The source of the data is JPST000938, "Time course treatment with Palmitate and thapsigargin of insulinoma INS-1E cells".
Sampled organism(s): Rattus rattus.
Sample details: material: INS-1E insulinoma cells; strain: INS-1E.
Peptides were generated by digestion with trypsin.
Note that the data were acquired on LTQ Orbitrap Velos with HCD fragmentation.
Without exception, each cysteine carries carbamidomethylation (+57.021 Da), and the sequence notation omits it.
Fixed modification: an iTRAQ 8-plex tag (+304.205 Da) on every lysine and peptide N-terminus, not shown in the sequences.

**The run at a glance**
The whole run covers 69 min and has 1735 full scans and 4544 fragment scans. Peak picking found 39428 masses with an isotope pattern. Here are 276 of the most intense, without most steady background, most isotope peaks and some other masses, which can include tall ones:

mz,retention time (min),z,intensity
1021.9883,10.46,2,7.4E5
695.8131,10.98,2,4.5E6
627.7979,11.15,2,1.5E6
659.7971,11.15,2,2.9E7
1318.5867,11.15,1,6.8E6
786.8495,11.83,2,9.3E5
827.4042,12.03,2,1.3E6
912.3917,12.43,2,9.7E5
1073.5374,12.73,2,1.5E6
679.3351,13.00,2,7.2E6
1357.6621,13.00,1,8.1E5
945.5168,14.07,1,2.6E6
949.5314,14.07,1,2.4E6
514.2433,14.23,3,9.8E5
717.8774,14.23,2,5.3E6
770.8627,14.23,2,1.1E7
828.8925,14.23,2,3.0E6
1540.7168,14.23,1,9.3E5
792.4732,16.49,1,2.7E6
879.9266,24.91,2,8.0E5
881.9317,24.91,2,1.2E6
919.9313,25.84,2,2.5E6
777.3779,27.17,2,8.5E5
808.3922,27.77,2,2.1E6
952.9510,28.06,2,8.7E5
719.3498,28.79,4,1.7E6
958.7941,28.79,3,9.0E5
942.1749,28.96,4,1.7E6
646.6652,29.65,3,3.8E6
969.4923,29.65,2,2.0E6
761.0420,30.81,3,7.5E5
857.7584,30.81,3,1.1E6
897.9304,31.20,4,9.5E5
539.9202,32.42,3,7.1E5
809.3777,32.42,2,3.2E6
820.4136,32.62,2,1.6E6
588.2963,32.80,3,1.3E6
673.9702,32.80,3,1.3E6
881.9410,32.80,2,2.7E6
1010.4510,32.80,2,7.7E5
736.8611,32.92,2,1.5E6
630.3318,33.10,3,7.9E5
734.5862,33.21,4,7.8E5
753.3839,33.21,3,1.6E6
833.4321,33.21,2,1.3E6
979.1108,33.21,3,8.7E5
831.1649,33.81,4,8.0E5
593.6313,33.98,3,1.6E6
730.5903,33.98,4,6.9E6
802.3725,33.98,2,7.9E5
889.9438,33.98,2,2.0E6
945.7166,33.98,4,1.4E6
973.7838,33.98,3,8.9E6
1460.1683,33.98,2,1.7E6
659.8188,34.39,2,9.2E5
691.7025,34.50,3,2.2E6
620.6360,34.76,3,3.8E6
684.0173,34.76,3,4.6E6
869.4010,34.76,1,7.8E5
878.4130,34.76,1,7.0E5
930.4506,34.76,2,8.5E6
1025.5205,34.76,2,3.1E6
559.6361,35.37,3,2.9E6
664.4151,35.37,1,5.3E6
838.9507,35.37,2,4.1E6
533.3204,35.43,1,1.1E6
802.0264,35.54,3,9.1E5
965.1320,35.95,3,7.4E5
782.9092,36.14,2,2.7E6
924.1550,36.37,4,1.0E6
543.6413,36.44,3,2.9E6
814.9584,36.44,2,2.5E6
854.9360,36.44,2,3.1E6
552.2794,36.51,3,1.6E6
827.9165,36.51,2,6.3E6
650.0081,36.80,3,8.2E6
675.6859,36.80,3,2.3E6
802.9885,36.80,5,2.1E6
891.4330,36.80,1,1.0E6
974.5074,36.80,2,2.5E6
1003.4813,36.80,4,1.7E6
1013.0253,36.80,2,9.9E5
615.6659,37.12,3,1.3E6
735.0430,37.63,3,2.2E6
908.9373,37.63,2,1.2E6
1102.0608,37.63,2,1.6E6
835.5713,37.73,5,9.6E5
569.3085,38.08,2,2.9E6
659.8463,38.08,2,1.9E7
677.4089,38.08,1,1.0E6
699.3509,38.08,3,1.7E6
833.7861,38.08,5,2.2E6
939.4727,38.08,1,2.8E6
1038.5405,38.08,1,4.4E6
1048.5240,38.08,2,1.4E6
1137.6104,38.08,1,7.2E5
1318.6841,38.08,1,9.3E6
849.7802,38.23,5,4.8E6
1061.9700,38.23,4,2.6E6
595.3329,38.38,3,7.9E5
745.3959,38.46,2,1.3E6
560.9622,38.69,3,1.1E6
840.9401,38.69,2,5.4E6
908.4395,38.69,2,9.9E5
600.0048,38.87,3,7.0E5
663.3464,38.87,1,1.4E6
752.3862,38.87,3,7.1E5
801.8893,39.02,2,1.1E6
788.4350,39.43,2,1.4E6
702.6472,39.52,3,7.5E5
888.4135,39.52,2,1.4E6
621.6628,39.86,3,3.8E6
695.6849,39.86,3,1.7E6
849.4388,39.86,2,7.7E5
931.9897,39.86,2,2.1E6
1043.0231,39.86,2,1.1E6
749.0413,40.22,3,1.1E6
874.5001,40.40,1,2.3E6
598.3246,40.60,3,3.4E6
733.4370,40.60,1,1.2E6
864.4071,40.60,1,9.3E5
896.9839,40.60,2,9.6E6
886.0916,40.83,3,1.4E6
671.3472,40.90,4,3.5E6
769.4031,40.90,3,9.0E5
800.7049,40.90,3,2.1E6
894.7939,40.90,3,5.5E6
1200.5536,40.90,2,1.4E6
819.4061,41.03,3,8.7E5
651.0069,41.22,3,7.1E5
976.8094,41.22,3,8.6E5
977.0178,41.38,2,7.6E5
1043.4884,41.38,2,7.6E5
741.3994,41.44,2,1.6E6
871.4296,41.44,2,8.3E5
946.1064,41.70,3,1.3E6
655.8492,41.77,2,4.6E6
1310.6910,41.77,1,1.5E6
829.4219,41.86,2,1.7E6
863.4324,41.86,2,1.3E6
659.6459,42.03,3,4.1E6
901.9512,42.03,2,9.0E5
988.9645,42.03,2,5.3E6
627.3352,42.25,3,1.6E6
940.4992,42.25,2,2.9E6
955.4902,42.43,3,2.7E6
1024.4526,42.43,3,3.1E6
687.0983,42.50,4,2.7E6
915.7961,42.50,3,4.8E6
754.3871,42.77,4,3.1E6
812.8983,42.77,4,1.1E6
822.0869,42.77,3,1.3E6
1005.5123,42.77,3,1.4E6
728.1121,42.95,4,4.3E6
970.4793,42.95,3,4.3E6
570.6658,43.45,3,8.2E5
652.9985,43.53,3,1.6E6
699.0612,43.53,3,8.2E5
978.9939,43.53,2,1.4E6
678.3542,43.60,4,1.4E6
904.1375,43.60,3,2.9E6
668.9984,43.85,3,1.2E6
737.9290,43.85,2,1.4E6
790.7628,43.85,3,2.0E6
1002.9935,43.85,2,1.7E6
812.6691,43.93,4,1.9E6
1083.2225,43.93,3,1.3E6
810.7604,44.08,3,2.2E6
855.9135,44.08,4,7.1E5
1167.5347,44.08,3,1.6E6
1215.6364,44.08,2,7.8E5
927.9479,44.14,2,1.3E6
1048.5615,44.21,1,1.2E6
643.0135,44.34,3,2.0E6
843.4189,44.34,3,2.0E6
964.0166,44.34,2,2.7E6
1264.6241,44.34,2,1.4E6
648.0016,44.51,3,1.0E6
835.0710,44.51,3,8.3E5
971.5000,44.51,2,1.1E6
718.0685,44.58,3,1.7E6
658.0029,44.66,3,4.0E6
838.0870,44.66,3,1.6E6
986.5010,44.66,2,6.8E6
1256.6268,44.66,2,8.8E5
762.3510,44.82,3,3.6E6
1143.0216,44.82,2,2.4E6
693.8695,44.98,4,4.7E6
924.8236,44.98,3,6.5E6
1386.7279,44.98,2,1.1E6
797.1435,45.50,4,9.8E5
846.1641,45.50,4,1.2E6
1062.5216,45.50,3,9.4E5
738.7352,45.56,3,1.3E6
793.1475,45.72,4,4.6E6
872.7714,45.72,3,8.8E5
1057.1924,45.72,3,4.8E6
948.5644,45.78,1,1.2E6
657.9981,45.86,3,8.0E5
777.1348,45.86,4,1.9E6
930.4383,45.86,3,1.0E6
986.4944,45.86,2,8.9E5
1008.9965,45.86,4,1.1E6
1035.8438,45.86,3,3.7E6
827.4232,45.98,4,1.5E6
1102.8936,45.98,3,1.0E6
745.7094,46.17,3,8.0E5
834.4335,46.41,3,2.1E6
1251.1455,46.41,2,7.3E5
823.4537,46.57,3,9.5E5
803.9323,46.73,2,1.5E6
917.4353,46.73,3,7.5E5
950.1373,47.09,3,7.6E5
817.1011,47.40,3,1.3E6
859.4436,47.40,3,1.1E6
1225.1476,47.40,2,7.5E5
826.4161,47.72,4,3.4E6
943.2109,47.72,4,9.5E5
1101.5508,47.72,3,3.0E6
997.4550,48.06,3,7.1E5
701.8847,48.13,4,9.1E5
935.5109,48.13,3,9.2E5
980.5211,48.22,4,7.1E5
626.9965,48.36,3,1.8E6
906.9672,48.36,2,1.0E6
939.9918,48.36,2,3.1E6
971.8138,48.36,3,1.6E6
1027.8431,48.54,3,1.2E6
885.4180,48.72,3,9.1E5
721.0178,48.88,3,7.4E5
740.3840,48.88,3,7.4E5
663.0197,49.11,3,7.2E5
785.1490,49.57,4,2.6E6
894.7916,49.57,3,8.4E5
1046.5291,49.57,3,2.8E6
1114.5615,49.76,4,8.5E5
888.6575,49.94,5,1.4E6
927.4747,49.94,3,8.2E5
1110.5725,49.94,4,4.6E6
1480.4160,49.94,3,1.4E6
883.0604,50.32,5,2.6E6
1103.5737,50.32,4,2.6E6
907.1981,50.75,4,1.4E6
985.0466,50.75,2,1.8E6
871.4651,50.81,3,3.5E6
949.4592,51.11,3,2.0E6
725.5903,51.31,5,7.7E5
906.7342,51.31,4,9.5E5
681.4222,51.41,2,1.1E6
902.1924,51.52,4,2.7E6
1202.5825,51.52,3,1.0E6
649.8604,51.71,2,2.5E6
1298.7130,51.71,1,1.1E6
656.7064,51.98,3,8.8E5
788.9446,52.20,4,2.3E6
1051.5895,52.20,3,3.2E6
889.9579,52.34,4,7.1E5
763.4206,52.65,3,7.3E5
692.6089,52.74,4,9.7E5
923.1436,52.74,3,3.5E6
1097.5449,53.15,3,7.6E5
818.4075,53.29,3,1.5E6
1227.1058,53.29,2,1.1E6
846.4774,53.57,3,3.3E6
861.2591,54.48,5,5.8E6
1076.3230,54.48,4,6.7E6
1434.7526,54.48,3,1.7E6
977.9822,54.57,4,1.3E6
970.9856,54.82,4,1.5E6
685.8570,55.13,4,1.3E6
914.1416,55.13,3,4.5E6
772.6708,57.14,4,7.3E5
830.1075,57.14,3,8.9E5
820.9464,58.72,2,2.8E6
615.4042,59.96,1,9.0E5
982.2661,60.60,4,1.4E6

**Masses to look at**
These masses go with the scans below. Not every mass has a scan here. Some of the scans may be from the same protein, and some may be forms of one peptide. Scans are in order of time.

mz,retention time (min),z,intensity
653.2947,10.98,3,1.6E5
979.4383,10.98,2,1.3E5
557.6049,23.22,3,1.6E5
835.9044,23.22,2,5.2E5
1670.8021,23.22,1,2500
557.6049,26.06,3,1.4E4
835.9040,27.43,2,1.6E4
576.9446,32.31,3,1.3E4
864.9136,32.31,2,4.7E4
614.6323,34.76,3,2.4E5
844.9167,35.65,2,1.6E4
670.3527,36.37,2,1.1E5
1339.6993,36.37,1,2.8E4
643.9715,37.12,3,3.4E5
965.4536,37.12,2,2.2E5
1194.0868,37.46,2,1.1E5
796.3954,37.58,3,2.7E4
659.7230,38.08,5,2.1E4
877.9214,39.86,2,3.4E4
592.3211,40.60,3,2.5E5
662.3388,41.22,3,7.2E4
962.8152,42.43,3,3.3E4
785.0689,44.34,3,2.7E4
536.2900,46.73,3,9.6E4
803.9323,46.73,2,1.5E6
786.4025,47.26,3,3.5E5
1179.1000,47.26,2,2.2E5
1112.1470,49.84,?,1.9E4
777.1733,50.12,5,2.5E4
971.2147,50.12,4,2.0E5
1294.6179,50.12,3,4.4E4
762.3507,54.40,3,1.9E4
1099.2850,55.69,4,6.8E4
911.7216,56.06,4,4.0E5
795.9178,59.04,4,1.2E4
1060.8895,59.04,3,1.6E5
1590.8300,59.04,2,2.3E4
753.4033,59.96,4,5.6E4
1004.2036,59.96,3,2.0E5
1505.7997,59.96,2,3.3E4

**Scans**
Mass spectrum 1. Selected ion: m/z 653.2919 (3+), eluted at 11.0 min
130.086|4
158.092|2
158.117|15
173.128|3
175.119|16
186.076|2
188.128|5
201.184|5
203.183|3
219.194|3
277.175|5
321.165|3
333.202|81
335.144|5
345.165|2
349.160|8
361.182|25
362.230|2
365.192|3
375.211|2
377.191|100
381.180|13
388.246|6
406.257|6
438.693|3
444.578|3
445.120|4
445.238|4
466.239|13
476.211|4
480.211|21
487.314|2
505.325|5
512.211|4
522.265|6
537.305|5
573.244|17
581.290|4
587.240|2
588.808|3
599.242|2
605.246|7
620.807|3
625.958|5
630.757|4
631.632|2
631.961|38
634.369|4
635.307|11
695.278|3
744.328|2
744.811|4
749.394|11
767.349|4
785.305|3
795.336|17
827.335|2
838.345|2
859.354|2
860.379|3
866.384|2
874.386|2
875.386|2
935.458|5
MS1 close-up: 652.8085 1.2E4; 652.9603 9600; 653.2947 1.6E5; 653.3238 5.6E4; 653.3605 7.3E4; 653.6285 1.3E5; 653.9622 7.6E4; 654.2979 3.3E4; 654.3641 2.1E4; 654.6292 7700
Candidate: TVEDADM[Oxidation]DREDGER (0.99)
Labelled peaks: [(158.092, "y1-NH3"), (175.119, "y1"), (361.182, "y3"), (381.180, "y6++"), (406.257, "b1"), (438.693, "y7++"), (476.211, "y4"), (480.211, "y8-CH4SO++"), (487.314, "b2-H2O"), (505.325, "b2"), (512.211, "y8++"), (587.240, "y5-H2O"), (605.246, "y5"), (631.961, "parent-CH4SO+++"), (634.369, "b3"), (744.328, "y6-NH3"), (749.394, "b4"), (859.354, "y7-NH3"), (935.458, "b6")]

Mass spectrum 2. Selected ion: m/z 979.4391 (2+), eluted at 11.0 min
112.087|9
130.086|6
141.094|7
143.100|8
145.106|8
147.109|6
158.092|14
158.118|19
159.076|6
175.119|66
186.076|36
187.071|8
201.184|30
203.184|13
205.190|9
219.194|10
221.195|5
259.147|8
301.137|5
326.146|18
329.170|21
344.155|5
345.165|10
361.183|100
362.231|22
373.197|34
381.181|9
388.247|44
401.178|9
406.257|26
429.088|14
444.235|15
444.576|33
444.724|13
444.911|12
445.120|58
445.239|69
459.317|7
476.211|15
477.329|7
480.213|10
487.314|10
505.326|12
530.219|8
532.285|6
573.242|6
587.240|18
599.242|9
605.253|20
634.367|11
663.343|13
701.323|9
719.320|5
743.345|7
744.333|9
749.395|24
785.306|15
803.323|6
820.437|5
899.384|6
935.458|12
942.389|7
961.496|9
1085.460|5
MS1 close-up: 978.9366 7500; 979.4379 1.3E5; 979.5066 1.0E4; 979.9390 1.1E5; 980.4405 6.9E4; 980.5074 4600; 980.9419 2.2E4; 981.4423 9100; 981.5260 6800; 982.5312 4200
Same neutral mass as scan 1, in a different charge state and at about the same time. Shared peaks include scan 1's b2, b3, b4, b6, y1, y3, y4 and y5.
Candidate: TVEDADM[Oxidation]DREDGER (0.99)
Labelled peaks: [(112.087, "imm R-NH3"), (158.092, "y1-NH3"), (175.119, "y1"), (344.155, "y3-NH3"), (361.183, "y3"), (401.178, "internal DRE"), (406.257, "b1"), (476.211, "y4"), (477.329, "a2"), (487.314, "b2-H2O"), (505.326, "b2"), (587.240, "y5-H2O"), (605.253, "y5"), (634.367, "b3"), (743.345, "y6-H2O"), (744.333, "y6-NH3"), (749.395, "b4"), (820.437, "b5"), (935.458, "b6")]

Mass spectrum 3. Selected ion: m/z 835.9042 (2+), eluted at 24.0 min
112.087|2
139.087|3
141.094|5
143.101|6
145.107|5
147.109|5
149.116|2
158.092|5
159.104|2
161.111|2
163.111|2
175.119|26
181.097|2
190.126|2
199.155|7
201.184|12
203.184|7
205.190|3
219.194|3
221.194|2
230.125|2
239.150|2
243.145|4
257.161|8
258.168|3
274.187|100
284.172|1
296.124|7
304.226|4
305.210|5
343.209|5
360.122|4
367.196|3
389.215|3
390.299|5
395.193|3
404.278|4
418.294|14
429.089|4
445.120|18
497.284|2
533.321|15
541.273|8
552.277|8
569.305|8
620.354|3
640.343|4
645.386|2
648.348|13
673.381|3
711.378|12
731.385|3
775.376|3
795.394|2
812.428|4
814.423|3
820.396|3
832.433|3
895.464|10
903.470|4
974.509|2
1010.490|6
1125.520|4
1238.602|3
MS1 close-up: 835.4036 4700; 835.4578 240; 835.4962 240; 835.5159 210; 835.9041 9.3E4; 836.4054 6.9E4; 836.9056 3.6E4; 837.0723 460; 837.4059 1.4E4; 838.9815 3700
Candidate: IDDM[Oxidation]TAAPM[Oxidation]DVR (0.99)
Labelled peaks: [(112.087, "imm R-NH3"), (158.092, "y1-NH3"), (175.119, "y1"), (257.161, "y2-NH3"), (258.168, "y2-NH3 isotope"), (274.187, "y2"), (305.210, "whole tag"), (360.122, "internal PM[Oxidation]D"), (389.215, "y3"), (390.299, "a1"), (418.294, "b1"), (533.321, "b2"), (569.305, "y5-CH4SO"), (620.354, "a3"), (640.343, "y6-CH4SO"), (648.348, "b3"), (711.378, "y7-CH4SO"), (731.385, "b4-CH4SO"), (775.376, "y7"), (795.394, "b4"), (812.428, "y8-CH4SO"), (832.433, "b5-CH4SO"), (903.470, "b6-CH4SO"), (974.509, "b7-CH4SO")]

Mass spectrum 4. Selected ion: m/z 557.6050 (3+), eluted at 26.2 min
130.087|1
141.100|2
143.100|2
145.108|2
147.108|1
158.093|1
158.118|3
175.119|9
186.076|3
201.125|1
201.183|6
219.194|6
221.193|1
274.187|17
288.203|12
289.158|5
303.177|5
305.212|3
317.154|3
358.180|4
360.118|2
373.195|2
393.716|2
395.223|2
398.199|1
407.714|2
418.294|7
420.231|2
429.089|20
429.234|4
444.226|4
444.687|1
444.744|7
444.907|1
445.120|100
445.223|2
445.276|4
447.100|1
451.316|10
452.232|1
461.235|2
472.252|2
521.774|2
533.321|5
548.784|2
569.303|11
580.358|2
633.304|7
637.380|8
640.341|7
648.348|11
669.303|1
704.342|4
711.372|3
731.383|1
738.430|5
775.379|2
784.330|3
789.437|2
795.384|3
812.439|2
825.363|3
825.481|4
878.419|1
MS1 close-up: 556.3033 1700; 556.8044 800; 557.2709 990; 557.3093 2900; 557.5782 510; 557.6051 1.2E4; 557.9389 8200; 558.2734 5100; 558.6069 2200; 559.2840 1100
Same neutral mass as scan 3, in a different charge state, but 2 min later. Shared peaks include that scan's b1, b2, b3, b4, y1, y2 and y7.
Candidate: IDDM[Oxidation]TAAPM[Oxidation]DVR (0.99)
Labelled peaks: [(158.093, "y1-NH3"), (175.119, "y1"), (274.187, "y2"), (305.212, "whole tag"), (317.154, "y5++"), (418.294, "b1"), (472.252, "y4-CH4SO"), (533.321, "b2"), (569.303, "y5-CH4SO"), (633.304, "y5"), (640.341, "y6-CH4SO"), (648.348, "b3"), (704.342, "y6"), (711.372, "y7-CH4SO"), (731.383, "b4-CH4SO"), (775.379, "y7"), (795.384, "b4"), (878.419, "b5-H2O")]

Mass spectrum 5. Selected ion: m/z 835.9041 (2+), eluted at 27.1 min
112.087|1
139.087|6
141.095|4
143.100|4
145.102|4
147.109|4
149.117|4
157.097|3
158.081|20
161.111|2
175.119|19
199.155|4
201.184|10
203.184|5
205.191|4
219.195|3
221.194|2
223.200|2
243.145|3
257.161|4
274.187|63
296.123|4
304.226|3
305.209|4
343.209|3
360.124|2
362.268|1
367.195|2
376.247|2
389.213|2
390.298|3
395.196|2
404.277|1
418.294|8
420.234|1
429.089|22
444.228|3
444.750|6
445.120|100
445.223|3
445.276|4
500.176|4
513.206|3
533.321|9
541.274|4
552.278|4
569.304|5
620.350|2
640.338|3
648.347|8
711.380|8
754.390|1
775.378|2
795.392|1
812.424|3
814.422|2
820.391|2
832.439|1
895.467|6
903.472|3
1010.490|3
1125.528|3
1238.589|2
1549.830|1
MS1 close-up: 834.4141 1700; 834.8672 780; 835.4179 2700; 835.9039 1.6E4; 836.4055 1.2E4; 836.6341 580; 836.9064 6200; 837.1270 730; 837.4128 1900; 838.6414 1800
The same precursor as scan 3, but 3 min later. Shared peaks include scan 3's b1, b2, b3, b4, y1, y2, y3 and y7.
Candidate: IDDM[Oxidation]TAAPM[Oxidation]DVR (0.99)
Labelled peaks: [(112.087, "imm R-NH3"), (175.119, "y1"), (257.161, "y2-NH3"), (274.187, "y2"), (305.209, "whole tag"), (360.124, "internal PM[Oxidation]D"), (389.213, "y3"), (390.298, "a1"), (418.294, "b1"), (533.321, "b2"), (569.304, "y5-CH4SO"), (620.350, "a3"), (640.338, "y6-CH4SO"), (648.347, "b3"), (711.380, "y7-CH4SO"), (775.378, "y7"), (795.392, "b4"), (812.424, "y8-CH4SO"), (832.439, "b5-CH4SO"), (903.472, "b6-CH4SO")]

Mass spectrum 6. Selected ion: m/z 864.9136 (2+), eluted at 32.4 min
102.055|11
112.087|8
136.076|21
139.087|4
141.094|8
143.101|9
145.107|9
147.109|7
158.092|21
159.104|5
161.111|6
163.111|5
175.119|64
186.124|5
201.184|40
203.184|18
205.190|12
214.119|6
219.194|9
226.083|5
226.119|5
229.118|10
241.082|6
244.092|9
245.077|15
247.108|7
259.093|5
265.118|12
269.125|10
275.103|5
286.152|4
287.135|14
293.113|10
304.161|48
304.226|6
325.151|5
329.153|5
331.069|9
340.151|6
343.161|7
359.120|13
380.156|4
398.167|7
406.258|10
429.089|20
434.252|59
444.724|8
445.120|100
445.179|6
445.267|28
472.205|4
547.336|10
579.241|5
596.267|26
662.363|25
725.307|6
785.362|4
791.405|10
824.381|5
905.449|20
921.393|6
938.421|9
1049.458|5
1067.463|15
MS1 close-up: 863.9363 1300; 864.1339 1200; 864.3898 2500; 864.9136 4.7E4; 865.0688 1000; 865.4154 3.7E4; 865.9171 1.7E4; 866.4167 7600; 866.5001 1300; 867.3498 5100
Candidate: ELDENVEYEER (0.99)
Labelled peaks: [(102.055, "imm E"), (112.087, "imm R-NH3"), (136.076, "imm Y"), (158.092, "y1-NH3"), (175.119, "y1"), (186.124, "internal NV-CO"), (214.119, "internal NV"), (226.083, "internal EN-H2O"), (229.118, "internal LD"), (241.082, "internal EE-H2O"), (244.092, "internal EN"), (245.077, "internal DE"), (259.093, "internal EE"), (265.118, "internal EY-CO"), (275.103, "internal EY-H2O"), (286.152, "y2-H2O"), (287.135, "y2-NH3"), (293.113, "internal EY"), (304.161, "y2"), (325.151, "internal ENV-H2O"), (343.161, "internal ENV"), (359.120, "internal DEN"), (406.258, "a1"), (434.252, "b1"), (472.205, "internal LDEN"), (547.336, "b2"), (579.241, "y4-NH3"), (596.267, "y4"), (662.363, "b3"), (725.307, "y5"), (791.405, "b4"), (824.381, "y6"), (905.449, "b5"), (921.393, "y7-NH3"), (938.421, "y7"), (1049.458, "y8-H2O"), (1067.463, "y8")]

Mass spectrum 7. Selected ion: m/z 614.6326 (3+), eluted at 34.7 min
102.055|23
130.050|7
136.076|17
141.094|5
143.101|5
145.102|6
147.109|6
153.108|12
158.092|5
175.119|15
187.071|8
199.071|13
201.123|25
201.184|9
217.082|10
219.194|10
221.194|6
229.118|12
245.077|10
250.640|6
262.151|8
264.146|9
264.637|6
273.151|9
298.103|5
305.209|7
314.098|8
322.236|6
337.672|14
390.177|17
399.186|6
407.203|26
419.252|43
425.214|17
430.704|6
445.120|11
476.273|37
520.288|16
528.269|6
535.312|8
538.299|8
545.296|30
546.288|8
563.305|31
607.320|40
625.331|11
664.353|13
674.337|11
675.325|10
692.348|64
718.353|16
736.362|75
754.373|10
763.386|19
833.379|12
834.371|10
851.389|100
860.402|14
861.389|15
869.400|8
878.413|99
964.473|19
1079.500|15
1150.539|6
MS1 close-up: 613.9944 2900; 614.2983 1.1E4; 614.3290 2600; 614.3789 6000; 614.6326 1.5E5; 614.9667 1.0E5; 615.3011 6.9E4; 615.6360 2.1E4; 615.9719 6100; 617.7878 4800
Candidate: no reliable match

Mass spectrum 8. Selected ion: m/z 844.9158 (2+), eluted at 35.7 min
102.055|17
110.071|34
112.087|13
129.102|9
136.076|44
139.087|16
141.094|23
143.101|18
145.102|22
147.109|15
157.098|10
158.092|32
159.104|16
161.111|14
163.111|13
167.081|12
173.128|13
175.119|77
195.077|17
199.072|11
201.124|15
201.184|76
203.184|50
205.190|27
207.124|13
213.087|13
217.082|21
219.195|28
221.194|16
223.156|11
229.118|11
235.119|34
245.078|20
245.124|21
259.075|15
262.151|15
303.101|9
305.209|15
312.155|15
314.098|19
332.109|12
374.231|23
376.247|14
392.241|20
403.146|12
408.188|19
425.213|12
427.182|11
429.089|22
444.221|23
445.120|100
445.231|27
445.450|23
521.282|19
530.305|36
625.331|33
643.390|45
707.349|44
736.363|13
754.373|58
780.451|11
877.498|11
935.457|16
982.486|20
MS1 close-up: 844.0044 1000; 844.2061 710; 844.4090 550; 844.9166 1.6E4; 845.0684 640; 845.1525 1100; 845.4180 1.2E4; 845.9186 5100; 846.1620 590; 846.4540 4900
Candidate: SEADIDESLYSR (0.99)
Labelled peaks: [(102.055, "imm E"), (112.087, "imm R-NH3"), (136.076, "imm Y"), (158.092, "y1-NH3"), (175.119, "y1"), (245.124, "y2-NH3"), (262.151, "y2"), (305.209, "whole tag"), (314.098, "internal DES-H2O"), (332.109, "internal DES"), (392.241, "b1"), (408.188, "y3-NH3"), (425.213, "y3"), (521.282, "b2"), (625.331, "y5"), (707.349, "b4"), (736.363, "y6-H2O"), (754.373, "y6"), (935.457, "b6"), (982.486, "y8")]

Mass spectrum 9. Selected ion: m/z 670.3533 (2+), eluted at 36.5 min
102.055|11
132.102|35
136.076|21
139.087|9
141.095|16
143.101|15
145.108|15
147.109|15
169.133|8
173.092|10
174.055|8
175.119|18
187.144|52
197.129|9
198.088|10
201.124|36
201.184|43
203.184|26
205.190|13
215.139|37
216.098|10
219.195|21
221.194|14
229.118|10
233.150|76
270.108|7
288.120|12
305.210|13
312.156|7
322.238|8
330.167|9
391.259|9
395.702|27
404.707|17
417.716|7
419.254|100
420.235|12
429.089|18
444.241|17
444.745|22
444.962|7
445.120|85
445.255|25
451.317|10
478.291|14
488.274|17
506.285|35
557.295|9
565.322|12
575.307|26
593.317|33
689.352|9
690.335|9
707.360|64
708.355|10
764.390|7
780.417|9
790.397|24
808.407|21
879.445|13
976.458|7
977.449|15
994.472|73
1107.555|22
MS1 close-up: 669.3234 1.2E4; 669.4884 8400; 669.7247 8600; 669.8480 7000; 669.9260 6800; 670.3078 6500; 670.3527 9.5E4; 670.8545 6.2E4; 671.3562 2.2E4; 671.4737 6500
Candidate: NSSNTADITI (0.99)
Labelled peaks: [(132.102, "y1"), (173.092, "internal TA"), (198.088, "internal NT-H2O"), (201.124, "internal DI-CO"), (215.139, "y2-H2O"), (216.098, "internal NT"), (229.118, "internal DI"), (233.150, "y2"), (270.108, "internal TAD-H2O"), (288.120, "internal TAD"), (305.210, "whole tag"), (312.156, "internal DIT-H2O"), (330.167, "internal DIT"), (391.259, "a1"), (419.254, "b1"), (478.291, "a2"), (488.274, "b2-H2O"), (506.285, "b2"), (565.322, "a3"), (575.307, "b3-H2O"), (593.317, "b3"), (689.352, "b4-H2O"), (690.335, "b4-NH3"), (707.360, "b4"), (708.355, "b4 isotope"), (780.417, "a5"), (790.397, "b5-H2O"), (808.407, "b5"), (879.445, "b6"), (976.458, "b7-H2O"), (977.449, "b7-NH3"), (994.472, "b7"), (1107.555, "b8")]

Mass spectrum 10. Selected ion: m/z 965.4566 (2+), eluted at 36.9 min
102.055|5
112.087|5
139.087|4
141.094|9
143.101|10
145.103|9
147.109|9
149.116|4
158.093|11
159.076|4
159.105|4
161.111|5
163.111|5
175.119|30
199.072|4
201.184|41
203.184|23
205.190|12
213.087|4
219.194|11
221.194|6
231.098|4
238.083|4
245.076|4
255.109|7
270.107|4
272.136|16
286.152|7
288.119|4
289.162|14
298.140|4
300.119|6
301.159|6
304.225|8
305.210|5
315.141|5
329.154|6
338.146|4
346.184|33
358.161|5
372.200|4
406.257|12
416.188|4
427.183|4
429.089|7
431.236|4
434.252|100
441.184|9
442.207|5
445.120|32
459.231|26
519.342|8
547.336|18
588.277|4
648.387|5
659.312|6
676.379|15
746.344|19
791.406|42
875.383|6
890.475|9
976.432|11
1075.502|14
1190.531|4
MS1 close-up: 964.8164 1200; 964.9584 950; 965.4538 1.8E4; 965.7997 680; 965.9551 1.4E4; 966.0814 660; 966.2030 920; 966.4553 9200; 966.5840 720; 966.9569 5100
Candidate: ELEDVTESAESM[Oxidation]NR (0.99)
Labelled peaks: [(102.055, "imm E"), (112.087, "imm R-NH3"), (158.093, "y1-NH3"), (175.119, "y1"), (270.107, "internal ESA-H2O"), (272.136, "y2-NH3"), (288.119, "internal ESA"), (289.162, "y2"), (305.210, "whole tag"), (358.161, "internal LED"), (372.200, "y3-CH4SO"), (406.257, "a1"), (434.252, "b1"), (459.231, "y4-CH4SO"), (519.342, "a2"), (547.336, "b2"), (588.277, "y5-CH4SO"), (648.387, "a3"), (659.312, "y6-CH4SO"), (676.379, "b3"), (746.344, "y7-CH4SO"), (791.406, "b4"), (875.383, "y8-CH4SO"), (890.475, "b5"), (976.432, "y9-CH4SO"), (1075.502, "y10-CH4SO"), (1190.531, "y11-CH4SO")]

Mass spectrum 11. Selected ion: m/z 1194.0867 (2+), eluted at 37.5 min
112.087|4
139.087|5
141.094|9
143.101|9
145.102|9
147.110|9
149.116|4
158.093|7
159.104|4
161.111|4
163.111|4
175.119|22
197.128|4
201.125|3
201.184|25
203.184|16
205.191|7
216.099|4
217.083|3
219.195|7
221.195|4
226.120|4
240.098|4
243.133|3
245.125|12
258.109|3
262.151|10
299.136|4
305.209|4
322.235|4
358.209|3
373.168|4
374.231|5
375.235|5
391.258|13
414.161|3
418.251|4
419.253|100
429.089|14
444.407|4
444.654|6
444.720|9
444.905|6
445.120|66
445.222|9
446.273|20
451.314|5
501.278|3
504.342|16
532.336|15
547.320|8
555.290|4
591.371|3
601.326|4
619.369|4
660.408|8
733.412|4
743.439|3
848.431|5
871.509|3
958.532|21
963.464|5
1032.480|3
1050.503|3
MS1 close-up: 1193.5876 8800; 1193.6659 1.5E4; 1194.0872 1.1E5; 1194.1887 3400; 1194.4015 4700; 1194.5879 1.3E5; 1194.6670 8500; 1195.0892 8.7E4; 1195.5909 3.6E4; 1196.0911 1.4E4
Candidate: NLSNDDSVTDSQM[Oxidation]LTAISR (0.99)
Labelled peaks: [(112.087, "imm R-NH3"), (158.093, "y1-NH3"), (175.119, "y1"), (201.125, "internal LS"), (216.099, "internal SQ"), (217.083, "internal TD"), (245.125, "y2-NH3"), (262.151, "y2"), (305.209, "whole tag"), (358.209, "y3-NH3"), (375.235, "y3"), (391.258, "a1"), (419.253, "b1"), (446.273, "y4"), (504.342, "a2"), (532.336, "b2"), (547.320, "y5"), (591.371, "a3"), (619.369, "b3"), (660.408, "y6"), (733.412, "b4"), (743.439, "y7-CH4SO"), (848.431, "b5"), (871.509, "y8-CH4SO"), (958.532, "y9-CH4SO"), (963.464, "b6"), (1032.480, "b7-H2O"), (1050.503, "b7")]

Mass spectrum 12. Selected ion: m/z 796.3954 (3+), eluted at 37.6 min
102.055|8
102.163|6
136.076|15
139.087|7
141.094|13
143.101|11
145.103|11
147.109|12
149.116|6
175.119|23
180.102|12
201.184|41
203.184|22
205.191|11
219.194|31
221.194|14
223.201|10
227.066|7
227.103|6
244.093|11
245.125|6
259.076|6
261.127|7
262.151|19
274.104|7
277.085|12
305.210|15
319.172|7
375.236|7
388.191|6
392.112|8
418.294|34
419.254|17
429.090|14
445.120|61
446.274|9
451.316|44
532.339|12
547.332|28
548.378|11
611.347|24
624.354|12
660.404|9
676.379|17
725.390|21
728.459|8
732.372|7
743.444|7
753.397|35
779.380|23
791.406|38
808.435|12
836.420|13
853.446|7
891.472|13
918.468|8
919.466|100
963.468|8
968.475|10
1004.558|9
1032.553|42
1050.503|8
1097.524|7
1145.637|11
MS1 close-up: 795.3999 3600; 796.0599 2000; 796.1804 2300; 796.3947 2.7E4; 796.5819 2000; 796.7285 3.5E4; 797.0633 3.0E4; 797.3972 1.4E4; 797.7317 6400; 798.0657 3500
The same neutral mass as scan 11, at another charge and at about the same time. The peaks in common include scan 11's b2, b6, b7, y1, y2, y3, y4 and y6.
Candidate: NLSNDDSVTDSQM[Oxidation]LTAISR (0.99)
Labelled peaks: [(175.119, "y1"), (245.125, "y2-NH3"), (262.151, "y2"), (305.210, "whole tag"), (375.236, "y3"), (419.254, "b1"), (446.274, "y4"), (532.339, "b2"), (660.404, "y6"), (743.444, "y7-CH4SO"), (918.468, "y8-NH3"), (963.468, "b6"), (1050.503, "b7")]

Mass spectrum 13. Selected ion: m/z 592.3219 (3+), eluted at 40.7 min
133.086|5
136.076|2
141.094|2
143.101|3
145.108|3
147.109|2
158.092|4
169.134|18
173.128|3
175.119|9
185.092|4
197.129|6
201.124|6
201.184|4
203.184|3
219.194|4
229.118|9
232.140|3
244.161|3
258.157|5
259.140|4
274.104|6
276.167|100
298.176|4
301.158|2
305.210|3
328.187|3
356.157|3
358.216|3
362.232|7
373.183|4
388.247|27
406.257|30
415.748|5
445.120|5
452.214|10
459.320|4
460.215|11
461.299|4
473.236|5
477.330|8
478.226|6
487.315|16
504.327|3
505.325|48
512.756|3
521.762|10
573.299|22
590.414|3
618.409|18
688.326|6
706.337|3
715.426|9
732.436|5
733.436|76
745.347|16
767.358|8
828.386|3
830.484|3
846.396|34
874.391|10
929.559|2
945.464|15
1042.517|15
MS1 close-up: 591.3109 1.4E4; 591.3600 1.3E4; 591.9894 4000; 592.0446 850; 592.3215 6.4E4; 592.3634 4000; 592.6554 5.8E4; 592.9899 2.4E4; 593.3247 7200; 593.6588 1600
Candidate: not identified

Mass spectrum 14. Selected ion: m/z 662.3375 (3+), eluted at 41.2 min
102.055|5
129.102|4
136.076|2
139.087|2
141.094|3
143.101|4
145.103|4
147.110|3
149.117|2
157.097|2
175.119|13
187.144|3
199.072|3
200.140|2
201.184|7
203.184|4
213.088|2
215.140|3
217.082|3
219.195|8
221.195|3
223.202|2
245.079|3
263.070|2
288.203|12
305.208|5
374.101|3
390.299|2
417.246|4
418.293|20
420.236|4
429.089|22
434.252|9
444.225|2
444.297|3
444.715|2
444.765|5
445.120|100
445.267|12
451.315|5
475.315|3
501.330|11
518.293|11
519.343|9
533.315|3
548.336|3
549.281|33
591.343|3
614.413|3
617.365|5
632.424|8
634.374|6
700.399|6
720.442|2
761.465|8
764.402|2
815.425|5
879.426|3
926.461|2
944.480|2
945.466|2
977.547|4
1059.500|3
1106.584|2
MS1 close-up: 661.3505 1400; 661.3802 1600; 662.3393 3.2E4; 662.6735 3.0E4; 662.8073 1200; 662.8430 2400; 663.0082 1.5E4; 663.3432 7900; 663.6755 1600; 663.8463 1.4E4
Candidate: ITLETDEDM[Oxidation]VTEIR (0.99)
Labelled peaks: [(102.055, "imm E"), (175.119, "y1"), (288.203, "y2"), (305.208, "whole tag"), (390.299, "a1"), (417.246, "y3"), (418.293, "b1"), (501.330, "b2-H2O"), (518.293, "y4"), (519.343, "b2"), (614.413, "b3-H2O"), (617.365, "y5"), (632.424, "b3"), (700.399, "y6-CH4SO"), (761.465, "b4"), (764.402, "y6"), (815.425, "y7-CH4SO"), (879.426, "y7"), (944.480, "y8-CH4SO"), (977.547, "b6"), (1059.500, "y9-CH4SO"), (1106.584, "b7")]

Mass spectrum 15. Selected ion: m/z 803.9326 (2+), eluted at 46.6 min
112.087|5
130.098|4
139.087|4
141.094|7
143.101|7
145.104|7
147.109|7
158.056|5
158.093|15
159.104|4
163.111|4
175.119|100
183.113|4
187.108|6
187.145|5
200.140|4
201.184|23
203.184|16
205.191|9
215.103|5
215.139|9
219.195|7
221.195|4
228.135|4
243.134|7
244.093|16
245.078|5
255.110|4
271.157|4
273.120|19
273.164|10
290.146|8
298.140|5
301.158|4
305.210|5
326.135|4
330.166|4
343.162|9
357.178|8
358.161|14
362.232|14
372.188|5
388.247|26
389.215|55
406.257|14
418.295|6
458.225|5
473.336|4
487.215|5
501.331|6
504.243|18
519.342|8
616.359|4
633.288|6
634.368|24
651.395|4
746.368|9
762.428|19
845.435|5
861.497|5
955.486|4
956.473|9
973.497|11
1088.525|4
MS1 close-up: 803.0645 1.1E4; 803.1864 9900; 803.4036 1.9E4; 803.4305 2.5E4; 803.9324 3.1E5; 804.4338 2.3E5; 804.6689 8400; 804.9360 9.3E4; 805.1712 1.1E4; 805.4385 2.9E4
Candidate: TLDQVLEDVDR (0.99)
Labelled peaks: [(112.087, "imm R-NH3"), (158.093, "y1-NH3"), (175.119, "y1"), (187.108, "internal DV-CO"), (200.140, "internal QV-CO"), (215.103, "internal DV"), (215.139, "internal LE-CO"), (228.135, "internal QV"), (243.134, "internal LE"), (244.093, "internal DQ"), (245.078, "internal ED"), (273.120, "y2-NH3"), (290.146, "y2"), (305.210, "whole tag"), (343.162, "internal DQV"), (357.178, "internal LDQ"), (358.161, "internal LED"), (372.188, "y3-NH3"), (389.215, "y3"), (406.257, "b1"), (487.215, "y4-NH3"), (501.331, "b2-H2O"), (504.243, "y4"), (519.342, "b2"), (616.359, "b3-H2O"), (633.288, "y5"), (634.368, "b3"), (746.368, "y6"), (762.428, "b4"), (845.435, "y7"), (861.497, "b5"), (955.486, "y8-H2O"), (956.473, "y8-NH3"), (973.497, "y8"), (1088.525, "y9")]

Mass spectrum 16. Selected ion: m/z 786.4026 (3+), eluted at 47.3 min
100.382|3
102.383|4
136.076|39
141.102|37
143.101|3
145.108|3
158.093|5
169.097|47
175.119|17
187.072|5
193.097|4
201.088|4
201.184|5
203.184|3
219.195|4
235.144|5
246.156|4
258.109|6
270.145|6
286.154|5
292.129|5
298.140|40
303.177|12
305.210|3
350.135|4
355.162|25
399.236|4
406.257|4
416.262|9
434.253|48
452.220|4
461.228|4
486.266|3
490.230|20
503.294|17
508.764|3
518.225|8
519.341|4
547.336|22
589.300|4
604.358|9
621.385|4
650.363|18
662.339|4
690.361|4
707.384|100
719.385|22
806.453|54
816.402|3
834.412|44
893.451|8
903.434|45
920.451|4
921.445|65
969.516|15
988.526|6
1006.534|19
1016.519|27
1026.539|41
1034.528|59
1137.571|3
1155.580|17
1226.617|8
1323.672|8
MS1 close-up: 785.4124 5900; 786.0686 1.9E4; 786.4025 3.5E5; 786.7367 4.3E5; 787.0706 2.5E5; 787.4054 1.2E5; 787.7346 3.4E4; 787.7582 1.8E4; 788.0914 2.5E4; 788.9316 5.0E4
Candidate: ELGDDSLPAEGYVGFSLGAR (0.99)
Labelled peaks: [(136.076, "imm Y"), (141.102, "internal PA-CO"), (158.093, "y1-NH3"), (169.097, "internal PA"), (175.119, "y1"), (187.072, "internal EG"), (201.088, "internal AE"), (246.156, "y2"), (258.109, "internal AEG"), (286.154, "y3-NH3"), (292.129, "internal GFS"), (298.140, "internal PAE"), (303.177, "y3"), (305.210, "whole tag"), (350.135, "internal EGY"), (355.162, "internal PAEG"), (399.236, "y4-NH3"), (406.257, "a1"), (416.262, "y4"), (434.253, "b1"), (486.266, "y5-NH3"), (503.294, "y5"), (518.225, "internal PAEGY"), (519.341, "a2"), (547.336, "b2"), (604.358, "b3"), (650.363, "y6"), (662.339, "y13++"), (690.361, "y7-NH3"), (707.384, "y7"), (719.385, "b4"), (806.453, "y8"), (816.402, "b5-H2O"), (834.412, "b5"), (893.451, "a6"), (903.434, "b6-H2O"), (921.445, "b6"), (969.516, "y9"), (1006.534, "a7"), (1016.519, "b7-H2O"), (1026.539, "y10"), (1034.528, "b7"), (1137.571, "y11-H2O"), (1155.580, "y11"), (1226.617, "y12"), (1323.672, "y13")]

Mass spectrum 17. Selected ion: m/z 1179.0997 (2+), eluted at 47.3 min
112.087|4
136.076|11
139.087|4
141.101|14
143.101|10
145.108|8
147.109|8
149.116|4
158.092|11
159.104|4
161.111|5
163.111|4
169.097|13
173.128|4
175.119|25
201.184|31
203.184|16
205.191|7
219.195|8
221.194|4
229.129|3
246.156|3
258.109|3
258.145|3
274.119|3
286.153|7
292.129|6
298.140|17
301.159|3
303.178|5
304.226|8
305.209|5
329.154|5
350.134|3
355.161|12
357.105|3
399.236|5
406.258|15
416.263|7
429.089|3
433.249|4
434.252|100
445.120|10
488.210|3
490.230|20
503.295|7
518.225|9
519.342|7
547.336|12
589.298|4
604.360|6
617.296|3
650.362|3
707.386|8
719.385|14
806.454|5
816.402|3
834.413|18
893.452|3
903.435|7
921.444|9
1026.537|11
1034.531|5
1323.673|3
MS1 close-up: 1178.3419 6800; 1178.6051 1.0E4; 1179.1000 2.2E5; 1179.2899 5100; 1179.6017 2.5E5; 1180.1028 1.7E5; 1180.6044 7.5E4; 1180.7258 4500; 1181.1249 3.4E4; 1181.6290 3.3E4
Same neutral mass as scan 16, in a different charge state and at about the same time. Shared peaks include that scan's y3, y4, y5, y6, y7, y8, y10 and y13.
Candidate: ELGDDSLPAEGYVGFSLGAR (0.99)
Labelled peaks: [(112.087, "imm R-NH3"), (136.076, "imm Y"), (141.101, "internal PA-CO"), (158.092, "y1-NH3"), (169.097, "internal PA"), (175.119, "y1"), (229.129, "y2-NH3"), (246.156, "y2"), (258.109, "internal AEG"), (258.145, "internal SLG"), (274.119, "internal GFS-H2O"), (286.153, "y3-NH3"), (292.129, "internal GFS"), (298.140, "internal PAE"), (303.178, "y3"), (305.209, "whole tag"), (350.134, "internal EGY"), (355.161, "internal PAEG"), (399.236, "y4-NH3"), (406.258, "a1"), (416.263, "y4"), (434.252, "b1"), (503.295, "y5"), (518.225, "internal PAEGY"), (519.342, "a2"), (547.336, "b2"), (604.360, "b3"), (617.296, "internal PAEGYV"), (650.362, "y6"), (707.386, "y7"), (719.385, "b4"), (806.454, "y8"), (816.402, "b5-H2O"), (834.413, "b5"), (893.452, "a6"), (903.435, "b6-H2O"), (921.444, "b6"), (1026.537, "y10"), (1034.531, "b7"), (1323.673, "y13")]

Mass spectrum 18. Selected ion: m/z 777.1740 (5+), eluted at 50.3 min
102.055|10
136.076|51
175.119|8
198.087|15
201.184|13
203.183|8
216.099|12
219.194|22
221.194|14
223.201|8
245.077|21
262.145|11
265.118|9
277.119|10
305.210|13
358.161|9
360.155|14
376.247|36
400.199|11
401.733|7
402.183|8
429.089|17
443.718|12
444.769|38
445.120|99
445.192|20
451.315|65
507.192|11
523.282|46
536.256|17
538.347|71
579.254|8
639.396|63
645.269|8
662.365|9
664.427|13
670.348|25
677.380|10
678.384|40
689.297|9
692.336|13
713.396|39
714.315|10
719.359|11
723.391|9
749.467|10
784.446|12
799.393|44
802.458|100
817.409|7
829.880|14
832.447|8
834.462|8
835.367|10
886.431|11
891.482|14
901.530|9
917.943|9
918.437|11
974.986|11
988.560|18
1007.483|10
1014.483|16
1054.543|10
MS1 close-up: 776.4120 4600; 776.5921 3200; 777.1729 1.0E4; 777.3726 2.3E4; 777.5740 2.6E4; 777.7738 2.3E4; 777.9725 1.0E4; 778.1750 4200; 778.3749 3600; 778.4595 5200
Candidate: AM[Oxidation]FESQGEDELTPFDM[Oxidation]SIQCIQSVYTSK (0.90)
Labelled peaks: [(102.055, "imm E"), (136.076, "imm Y"), (198.087, "internal SQ-H2O"), (216.099, "internal SQ"), (245.077, "internal ED"), (265.118, "internal YT"), (277.119, "internal FE"), (305.210, "whole tag"), (358.161, "internal DEL"), (360.155, "internal PFD"), (376.247, "b1"), (401.733, "y4++"), (402.183, "internal IQC"), (451.315, "y1"), (507.192, "internal PFDM[Oxidation]"), (523.282, "b2"), (538.347, "y2"), (639.396, "y3"), (670.348, "b3"), (784.446, "y4-H2O"), (799.393, "b4"), (802.458, "y4"), (886.431, "b5"), (901.530, "y5"), (988.560, "y6"), (1014.483, "b6")]

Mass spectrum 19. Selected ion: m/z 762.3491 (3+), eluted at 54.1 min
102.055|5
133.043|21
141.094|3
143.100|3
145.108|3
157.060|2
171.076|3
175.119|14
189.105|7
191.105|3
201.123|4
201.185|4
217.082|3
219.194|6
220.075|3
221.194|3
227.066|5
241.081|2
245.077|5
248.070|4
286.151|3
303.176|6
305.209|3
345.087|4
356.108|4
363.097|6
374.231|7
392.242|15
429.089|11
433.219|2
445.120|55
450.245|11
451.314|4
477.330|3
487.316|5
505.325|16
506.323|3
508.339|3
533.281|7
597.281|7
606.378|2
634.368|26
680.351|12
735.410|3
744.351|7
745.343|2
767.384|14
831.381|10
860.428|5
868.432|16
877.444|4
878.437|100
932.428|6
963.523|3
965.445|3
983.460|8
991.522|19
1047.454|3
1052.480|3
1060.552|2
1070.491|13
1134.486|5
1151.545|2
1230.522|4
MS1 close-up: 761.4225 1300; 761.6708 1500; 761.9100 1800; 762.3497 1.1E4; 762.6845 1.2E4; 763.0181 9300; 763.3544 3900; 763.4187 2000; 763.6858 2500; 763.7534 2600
Candidate: SLEEDICSDTSFM[Oxidation]FQR (0.99)
Labelled peaks: [(102.055, "imm E"), (133.043, "imm C(cam)"), (175.119, "y1"), (217.082, "internal DT"), (220.075, "internal CS-CO"), (227.066, "internal ED-H2O"), (245.077, "internal ED"), (248.070, "internal CS"), (286.151, "y2-NH3"), (303.176, "y2"), (305.209, "whole tag"), (345.087, "internal CSD-H2O"), (363.097, "internal CSD"), (392.242, "b1"), (433.219, "y3-NH3"), (450.245, "y3"), (477.330, "a2"), (487.316, "b2-H2O"), (505.325, "b2"), (506.323, "b2 isotope"), (533.281, "y4-CH4SO"), (597.281, "y4"), (606.378, "a3"), (634.368, "b3"), (680.351, "y5-CH4SO"), (744.351, "y5"), (745.343, "y5 isotope"), (767.384, "y6-CH4SO"), (831.381, "y6"), (860.428, "b5-H2O"), (868.432, "y7-CH4SO"), (878.437, "b5"), (932.428, "y7"), (963.523, "a6"), (983.460, "y8-CH4SO"), (991.522, "b6"), (1047.454, "y8"), (1070.491, "y9-CH4SO"), (1134.486, "y9"), (1151.545, "b7"), (1230.522, "y10-CH4SO")]

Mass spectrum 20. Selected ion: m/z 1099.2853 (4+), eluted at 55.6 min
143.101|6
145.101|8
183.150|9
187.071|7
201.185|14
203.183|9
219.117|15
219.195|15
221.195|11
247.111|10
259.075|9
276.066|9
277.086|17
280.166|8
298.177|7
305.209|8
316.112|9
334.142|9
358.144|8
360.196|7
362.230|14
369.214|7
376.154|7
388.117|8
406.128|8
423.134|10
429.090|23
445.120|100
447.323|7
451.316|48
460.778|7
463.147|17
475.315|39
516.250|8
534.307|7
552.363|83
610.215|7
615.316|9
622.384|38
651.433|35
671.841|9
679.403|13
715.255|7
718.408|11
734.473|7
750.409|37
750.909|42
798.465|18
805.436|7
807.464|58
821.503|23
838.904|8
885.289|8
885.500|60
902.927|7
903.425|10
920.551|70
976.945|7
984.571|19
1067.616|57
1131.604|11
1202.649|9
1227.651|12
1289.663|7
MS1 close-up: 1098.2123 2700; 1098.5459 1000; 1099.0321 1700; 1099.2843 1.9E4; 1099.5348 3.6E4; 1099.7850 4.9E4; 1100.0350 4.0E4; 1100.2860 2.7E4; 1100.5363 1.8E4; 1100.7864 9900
Candidate: GLFGQLFCDFGEEM[Oxidation]VLTDSNGEQPLSAMVSM[Dioxidation]VTK (0.20); alternatively GLFGQLFCDFGEEM[Oxidation]VLTDSNGEQPLSAM[Dioxidation]VSMVTK (0.20)
Labelled peaks (best match): [(187.071, "internal GE"), (219.117, "internal M[Oxidation]V-CO"), (247.111, "internal M[Oxidation]V"), (259.075, "internal EM[Oxidation]-H2O"), (276.066, "internal CD"), (277.086, "internal EM[Oxidation]"), (280.166, "internal PLS-H2O"), (298.177, "internal PLS"), (305.209, "whole tag"), (316.112, "internal GEE"), (334.142, "internal FGE"), (358.144, "internal EM[Oxidation]V-H2O"), (360.196, "internal M[Oxidation]VL"), (362.230, "b1"), (369.214, "internal PLSA"), (376.154, "internal EM[Oxidation]V"), (388.117, "internal EEM[Oxidation]-H2O"), (406.128, "internal EEM[Oxidation]"), (423.134, "internal FCD"), (447.323, "a2"), (451.316, "y1"), (463.147, "internal GEEM[Oxidation]"), (475.315, "b2"), (552.363, "y2"), (622.384, "b3"), (651.433, "y3"), (679.403, "b4"), (750.409, "y11++"), (750.909, "y11++ isotope"), (805.436, "y12-H2O++"), (807.464, "b5"), (920.551, "b6"), (1067.616, "b7"), (1131.604, "y7"), (1202.649, "y8"), (1227.651, "b8"), (1289.663, "y9")]

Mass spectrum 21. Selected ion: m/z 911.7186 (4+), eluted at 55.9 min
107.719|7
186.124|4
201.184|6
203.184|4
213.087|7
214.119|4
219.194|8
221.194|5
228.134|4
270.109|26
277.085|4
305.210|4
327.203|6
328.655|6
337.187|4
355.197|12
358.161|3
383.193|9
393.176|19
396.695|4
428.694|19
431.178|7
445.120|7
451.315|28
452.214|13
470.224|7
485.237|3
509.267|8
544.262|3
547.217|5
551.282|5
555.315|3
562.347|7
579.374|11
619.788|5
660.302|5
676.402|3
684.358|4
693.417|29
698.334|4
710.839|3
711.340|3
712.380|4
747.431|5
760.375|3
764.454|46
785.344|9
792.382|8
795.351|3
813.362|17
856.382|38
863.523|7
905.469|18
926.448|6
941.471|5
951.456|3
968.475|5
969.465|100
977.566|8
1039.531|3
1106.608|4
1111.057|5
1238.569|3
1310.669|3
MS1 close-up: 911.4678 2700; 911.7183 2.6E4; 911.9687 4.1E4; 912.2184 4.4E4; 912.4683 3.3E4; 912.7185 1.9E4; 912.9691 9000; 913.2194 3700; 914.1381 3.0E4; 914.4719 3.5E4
Candidate: GMM[Dioxidation]EALPDGLSVEDILNVLGM[Oxidation]ENVANQK (0.20); alternatively GM[Dioxidation]MEALPDGLSVEDILNVLGM[Oxidation]ENVANQK (0.20)
Labelled peaks (best match): [(186.124, "internal NV-CO"), (213.087, "internal PD"), (214.119, "internal NV"), (228.134, "internal LN"), (270.109, "internal PDG"), (277.085, "internal M[Oxidation]E"), (305.210, "whole tag"), (327.203, "internal LNV"), (358.161, "internal EDI"), (383.193, "internal LPDG"), (431.178, "internal SVED"), (451.315, "y1"), (470.224, "internal PDGLS"), (562.347, "y2-NH3"), (579.374, "y2"), (693.417, "y3"), (712.380, "y10++"), (747.431, "y4-NH3"), (764.454, "y4"), (785.344, "b4"), (856.382, "b5"), (863.523, "y5"), (941.471, "a6"), (951.456, "b6-H2O"), (969.465, "b6"), (977.566, "y6"), (1106.608, "y7"), (1238.569, "b9"), (1310.669, "y9")]

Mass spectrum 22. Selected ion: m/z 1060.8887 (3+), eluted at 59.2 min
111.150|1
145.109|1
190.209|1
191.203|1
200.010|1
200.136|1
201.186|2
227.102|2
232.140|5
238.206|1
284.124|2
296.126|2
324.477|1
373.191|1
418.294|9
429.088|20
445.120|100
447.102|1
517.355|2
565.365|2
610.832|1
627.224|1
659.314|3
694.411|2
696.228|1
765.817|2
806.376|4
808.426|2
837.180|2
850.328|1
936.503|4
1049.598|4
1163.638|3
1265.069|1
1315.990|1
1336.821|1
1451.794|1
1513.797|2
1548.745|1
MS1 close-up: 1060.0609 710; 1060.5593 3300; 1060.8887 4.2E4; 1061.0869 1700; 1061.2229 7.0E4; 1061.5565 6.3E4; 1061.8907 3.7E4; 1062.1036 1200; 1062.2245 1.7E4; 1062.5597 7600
Candidate: LFENQLNGPESIVNIGDVLFTGTADGR (0.90)
Labelled peaks: [(232.140, "y2"), (418.294, "b1"), (565.365, "b2"), (659.314, "y7-H2O"), (694.411, "b3"), (806.376, "y8-H2O"), (936.503, "b5"), (1049.598, "b6"), (1163.638, "b7")]

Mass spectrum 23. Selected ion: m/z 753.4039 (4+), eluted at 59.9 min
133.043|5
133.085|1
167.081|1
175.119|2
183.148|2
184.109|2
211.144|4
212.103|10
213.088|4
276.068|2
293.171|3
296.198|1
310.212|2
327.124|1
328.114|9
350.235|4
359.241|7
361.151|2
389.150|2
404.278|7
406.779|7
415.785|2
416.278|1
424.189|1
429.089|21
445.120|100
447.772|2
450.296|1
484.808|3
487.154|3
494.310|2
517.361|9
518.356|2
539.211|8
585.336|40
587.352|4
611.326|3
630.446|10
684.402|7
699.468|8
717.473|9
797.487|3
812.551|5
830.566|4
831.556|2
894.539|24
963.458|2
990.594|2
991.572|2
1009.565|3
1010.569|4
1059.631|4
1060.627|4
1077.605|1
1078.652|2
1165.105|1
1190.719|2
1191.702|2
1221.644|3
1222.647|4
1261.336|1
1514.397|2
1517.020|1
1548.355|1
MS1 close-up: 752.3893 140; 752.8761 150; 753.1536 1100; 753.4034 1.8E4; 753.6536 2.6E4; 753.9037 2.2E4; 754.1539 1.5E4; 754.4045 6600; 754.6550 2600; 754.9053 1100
Candidate: VLLSICSLLCDPNPDDPLVPEIAR (0.99)
Labelled peaks: [(133.043, "imm C(cam)"), (175.119, "y1"), (183.148, "internal PL-CO"), (184.109, "internal PN-CO"), (211.144, "internal PL"), (212.103, "internal PN"), (213.088, "internal DP"), (276.068, "internal CD"), (293.171, "y5++"), (310.212, "internal PLV"), (327.124, "internal DPN"), (328.114, "internal PDD"), (359.241, "y3"), (361.151, "internal SIC"), (389.150, "internal LCD"), (404.278, "b1"), (424.189, "internal DPNP"), (447.772, "y8++"), (487.154, "internal CDPN"), (517.361, "b2"), (518.356, "b2 isotope"), (539.211, "internal PNPDD"), (585.336, "y5"), (611.326, "y11++"), (630.446, "b3"), (684.402, "y6"), (699.468, "b4-H2O"), (717.473, "b4"), (797.487, "y7"), (812.551, "b5-H2O"), (830.566, "b5"), (831.556, "b5 isotope"), (894.539, "y8"), (990.594, "b6"), (1009.565, "y9"), (1190.719, "b8"), (1191.702, "b8 isotope"), (1221.644, "y11"), (1222.647, "y11 isotope")]

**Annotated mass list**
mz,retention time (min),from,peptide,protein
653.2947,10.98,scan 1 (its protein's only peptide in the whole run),TVEDADM[Oxidation]DREDGER,Anapc5 (rests on one peptide)
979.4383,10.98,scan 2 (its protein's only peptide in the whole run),TVEDADM[Oxidation]DREDGER,Anapc5 (rests on one peptide)
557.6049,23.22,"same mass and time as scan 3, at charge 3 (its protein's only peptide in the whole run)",IDDM[Oxidation]TAAPM[Oxidation]DVR,Rpa2 (rests on one peptide)
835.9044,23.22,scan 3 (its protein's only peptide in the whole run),IDDM[Oxidation]TAAPM[Oxidation]DVR,Rpa2 (rests on one peptide)
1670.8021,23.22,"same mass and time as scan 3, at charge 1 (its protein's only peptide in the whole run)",IDDM[Oxidation]TAAPM[Oxidation]DVR,Rpa2 (rests on one peptide)
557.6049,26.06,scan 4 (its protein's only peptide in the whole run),IDDM[Oxidation]TAAPM[Oxidation]DVR,Rpa2 (rests on one peptide)
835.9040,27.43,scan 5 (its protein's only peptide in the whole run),IDDM[Oxidation]TAAPM[Oxidation]DVR,Rpa2 (rests on one peptide)
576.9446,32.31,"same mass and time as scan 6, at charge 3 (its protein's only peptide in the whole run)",ELDENVEYEER,Rbbp5 (rests on one peptide)
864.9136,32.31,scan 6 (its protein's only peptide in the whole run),ELDENVEYEER,Rbbp5 (rests on one peptide)
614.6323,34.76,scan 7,not assigned,-
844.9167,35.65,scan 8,SEADIDESLYSR,Uba1
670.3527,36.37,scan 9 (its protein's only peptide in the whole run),NSSNTADITI,Tmem30a (rests on one peptide)
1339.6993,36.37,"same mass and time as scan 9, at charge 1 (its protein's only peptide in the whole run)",NSSNTADITI,Tmem30a (rests on one peptide)
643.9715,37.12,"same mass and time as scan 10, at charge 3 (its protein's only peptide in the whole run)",ELEDVTESAESM[Oxidation]NR,Myh14 (rests on one peptide)
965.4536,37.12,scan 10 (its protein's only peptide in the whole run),ELEDVTESAESM[Oxidation]NR,Myh14 (rests on one peptide)
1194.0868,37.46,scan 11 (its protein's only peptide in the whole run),NLSNDDSVTDSQM[Oxidation]LTAISR,Usp35 (rests on one peptide)
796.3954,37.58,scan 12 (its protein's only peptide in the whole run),NLSNDDSVTDSQM[Oxidation]LTAISR,Usp35 (rests on one peptide)
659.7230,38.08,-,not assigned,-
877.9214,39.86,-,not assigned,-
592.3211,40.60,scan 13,not assigned,-
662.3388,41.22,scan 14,ITLETDEDM[Oxidation]VTEIR,Sf3b3
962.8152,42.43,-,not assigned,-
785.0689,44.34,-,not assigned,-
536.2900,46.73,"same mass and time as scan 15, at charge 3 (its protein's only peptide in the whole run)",TLDQVLEDVDR,Mtx2 (rests on one peptide)
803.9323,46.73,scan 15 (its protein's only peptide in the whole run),TLDQVLEDVDR,Mtx2 (rests on one peptide)
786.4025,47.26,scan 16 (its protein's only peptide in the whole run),ELGDDSLPAEGYVGFSLGAR,Ank3 (rests on one peptide)
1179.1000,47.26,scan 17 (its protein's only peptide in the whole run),ELGDDSLPAEGYVGFSLGAR,Ank3 (rests on one peptide)
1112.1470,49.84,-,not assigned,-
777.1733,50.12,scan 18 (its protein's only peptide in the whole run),AM[Oxidation]FESQGEDELTPFDM[Oxidation]SIQCIQSVYTSK,G22p1 (rests on one peptide)
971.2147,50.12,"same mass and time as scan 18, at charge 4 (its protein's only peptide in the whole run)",AM[Oxidation]FESQGEDELTPFDM[Oxidation]SIQCIQSVYTSK,G22p1 (rests on one peptide)
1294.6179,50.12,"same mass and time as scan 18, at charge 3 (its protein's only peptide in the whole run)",AM[Oxidation]FESQGEDELTPFDM[Oxidation]SIQCIQSVYTSK,G22p1 (rests on one peptide)
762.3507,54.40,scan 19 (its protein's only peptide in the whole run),SLEEDICSDTSFM[Oxidation]FQR,Anxa4 (rests on one peptide)
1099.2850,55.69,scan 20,GLFGQLFCDFGEEM[Oxidation]VLTDSNGEQPLSAMVSM[Dioxidation]VTK (only a guess),"Uba1, if the peptide is right"
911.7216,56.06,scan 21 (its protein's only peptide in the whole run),GMM[Dioxidation]EALPDGLSVEDILNVLGM[Oxidation]ENVANQK (only a guess),"Scg2, if the peptide is right (rests on one peptide)"
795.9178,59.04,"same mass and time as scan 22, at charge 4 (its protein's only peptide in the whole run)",LFENQLNGPESIVNIGDVLFTGTADGR,Apmap (rests on one peptide)
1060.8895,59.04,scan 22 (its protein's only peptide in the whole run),LFENQLNGPESIVNIGDVLFTGTADGR,Apmap (rests on one peptide)
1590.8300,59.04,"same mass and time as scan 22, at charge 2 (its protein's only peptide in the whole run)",LFENQLNGPESIVNIGDVLFTGTADGR,Apmap (rests on one peptide)
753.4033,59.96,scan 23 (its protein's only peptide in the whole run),VLLSICSLLCDPNPDDPLVPEIAR,Ube2d3 (or a close relative) (rests on one peptide)
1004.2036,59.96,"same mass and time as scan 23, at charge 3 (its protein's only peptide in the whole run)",VLLSICSLLCDPNPDDPLVPEIAR,Ube2d3 (or a close relative) (rests on one peptide)
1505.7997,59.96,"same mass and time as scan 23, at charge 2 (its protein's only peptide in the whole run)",VLLSICSLLCDPNPDDPLVPEIAR,Ube2d3 (or a close relative) (rests on one peptide)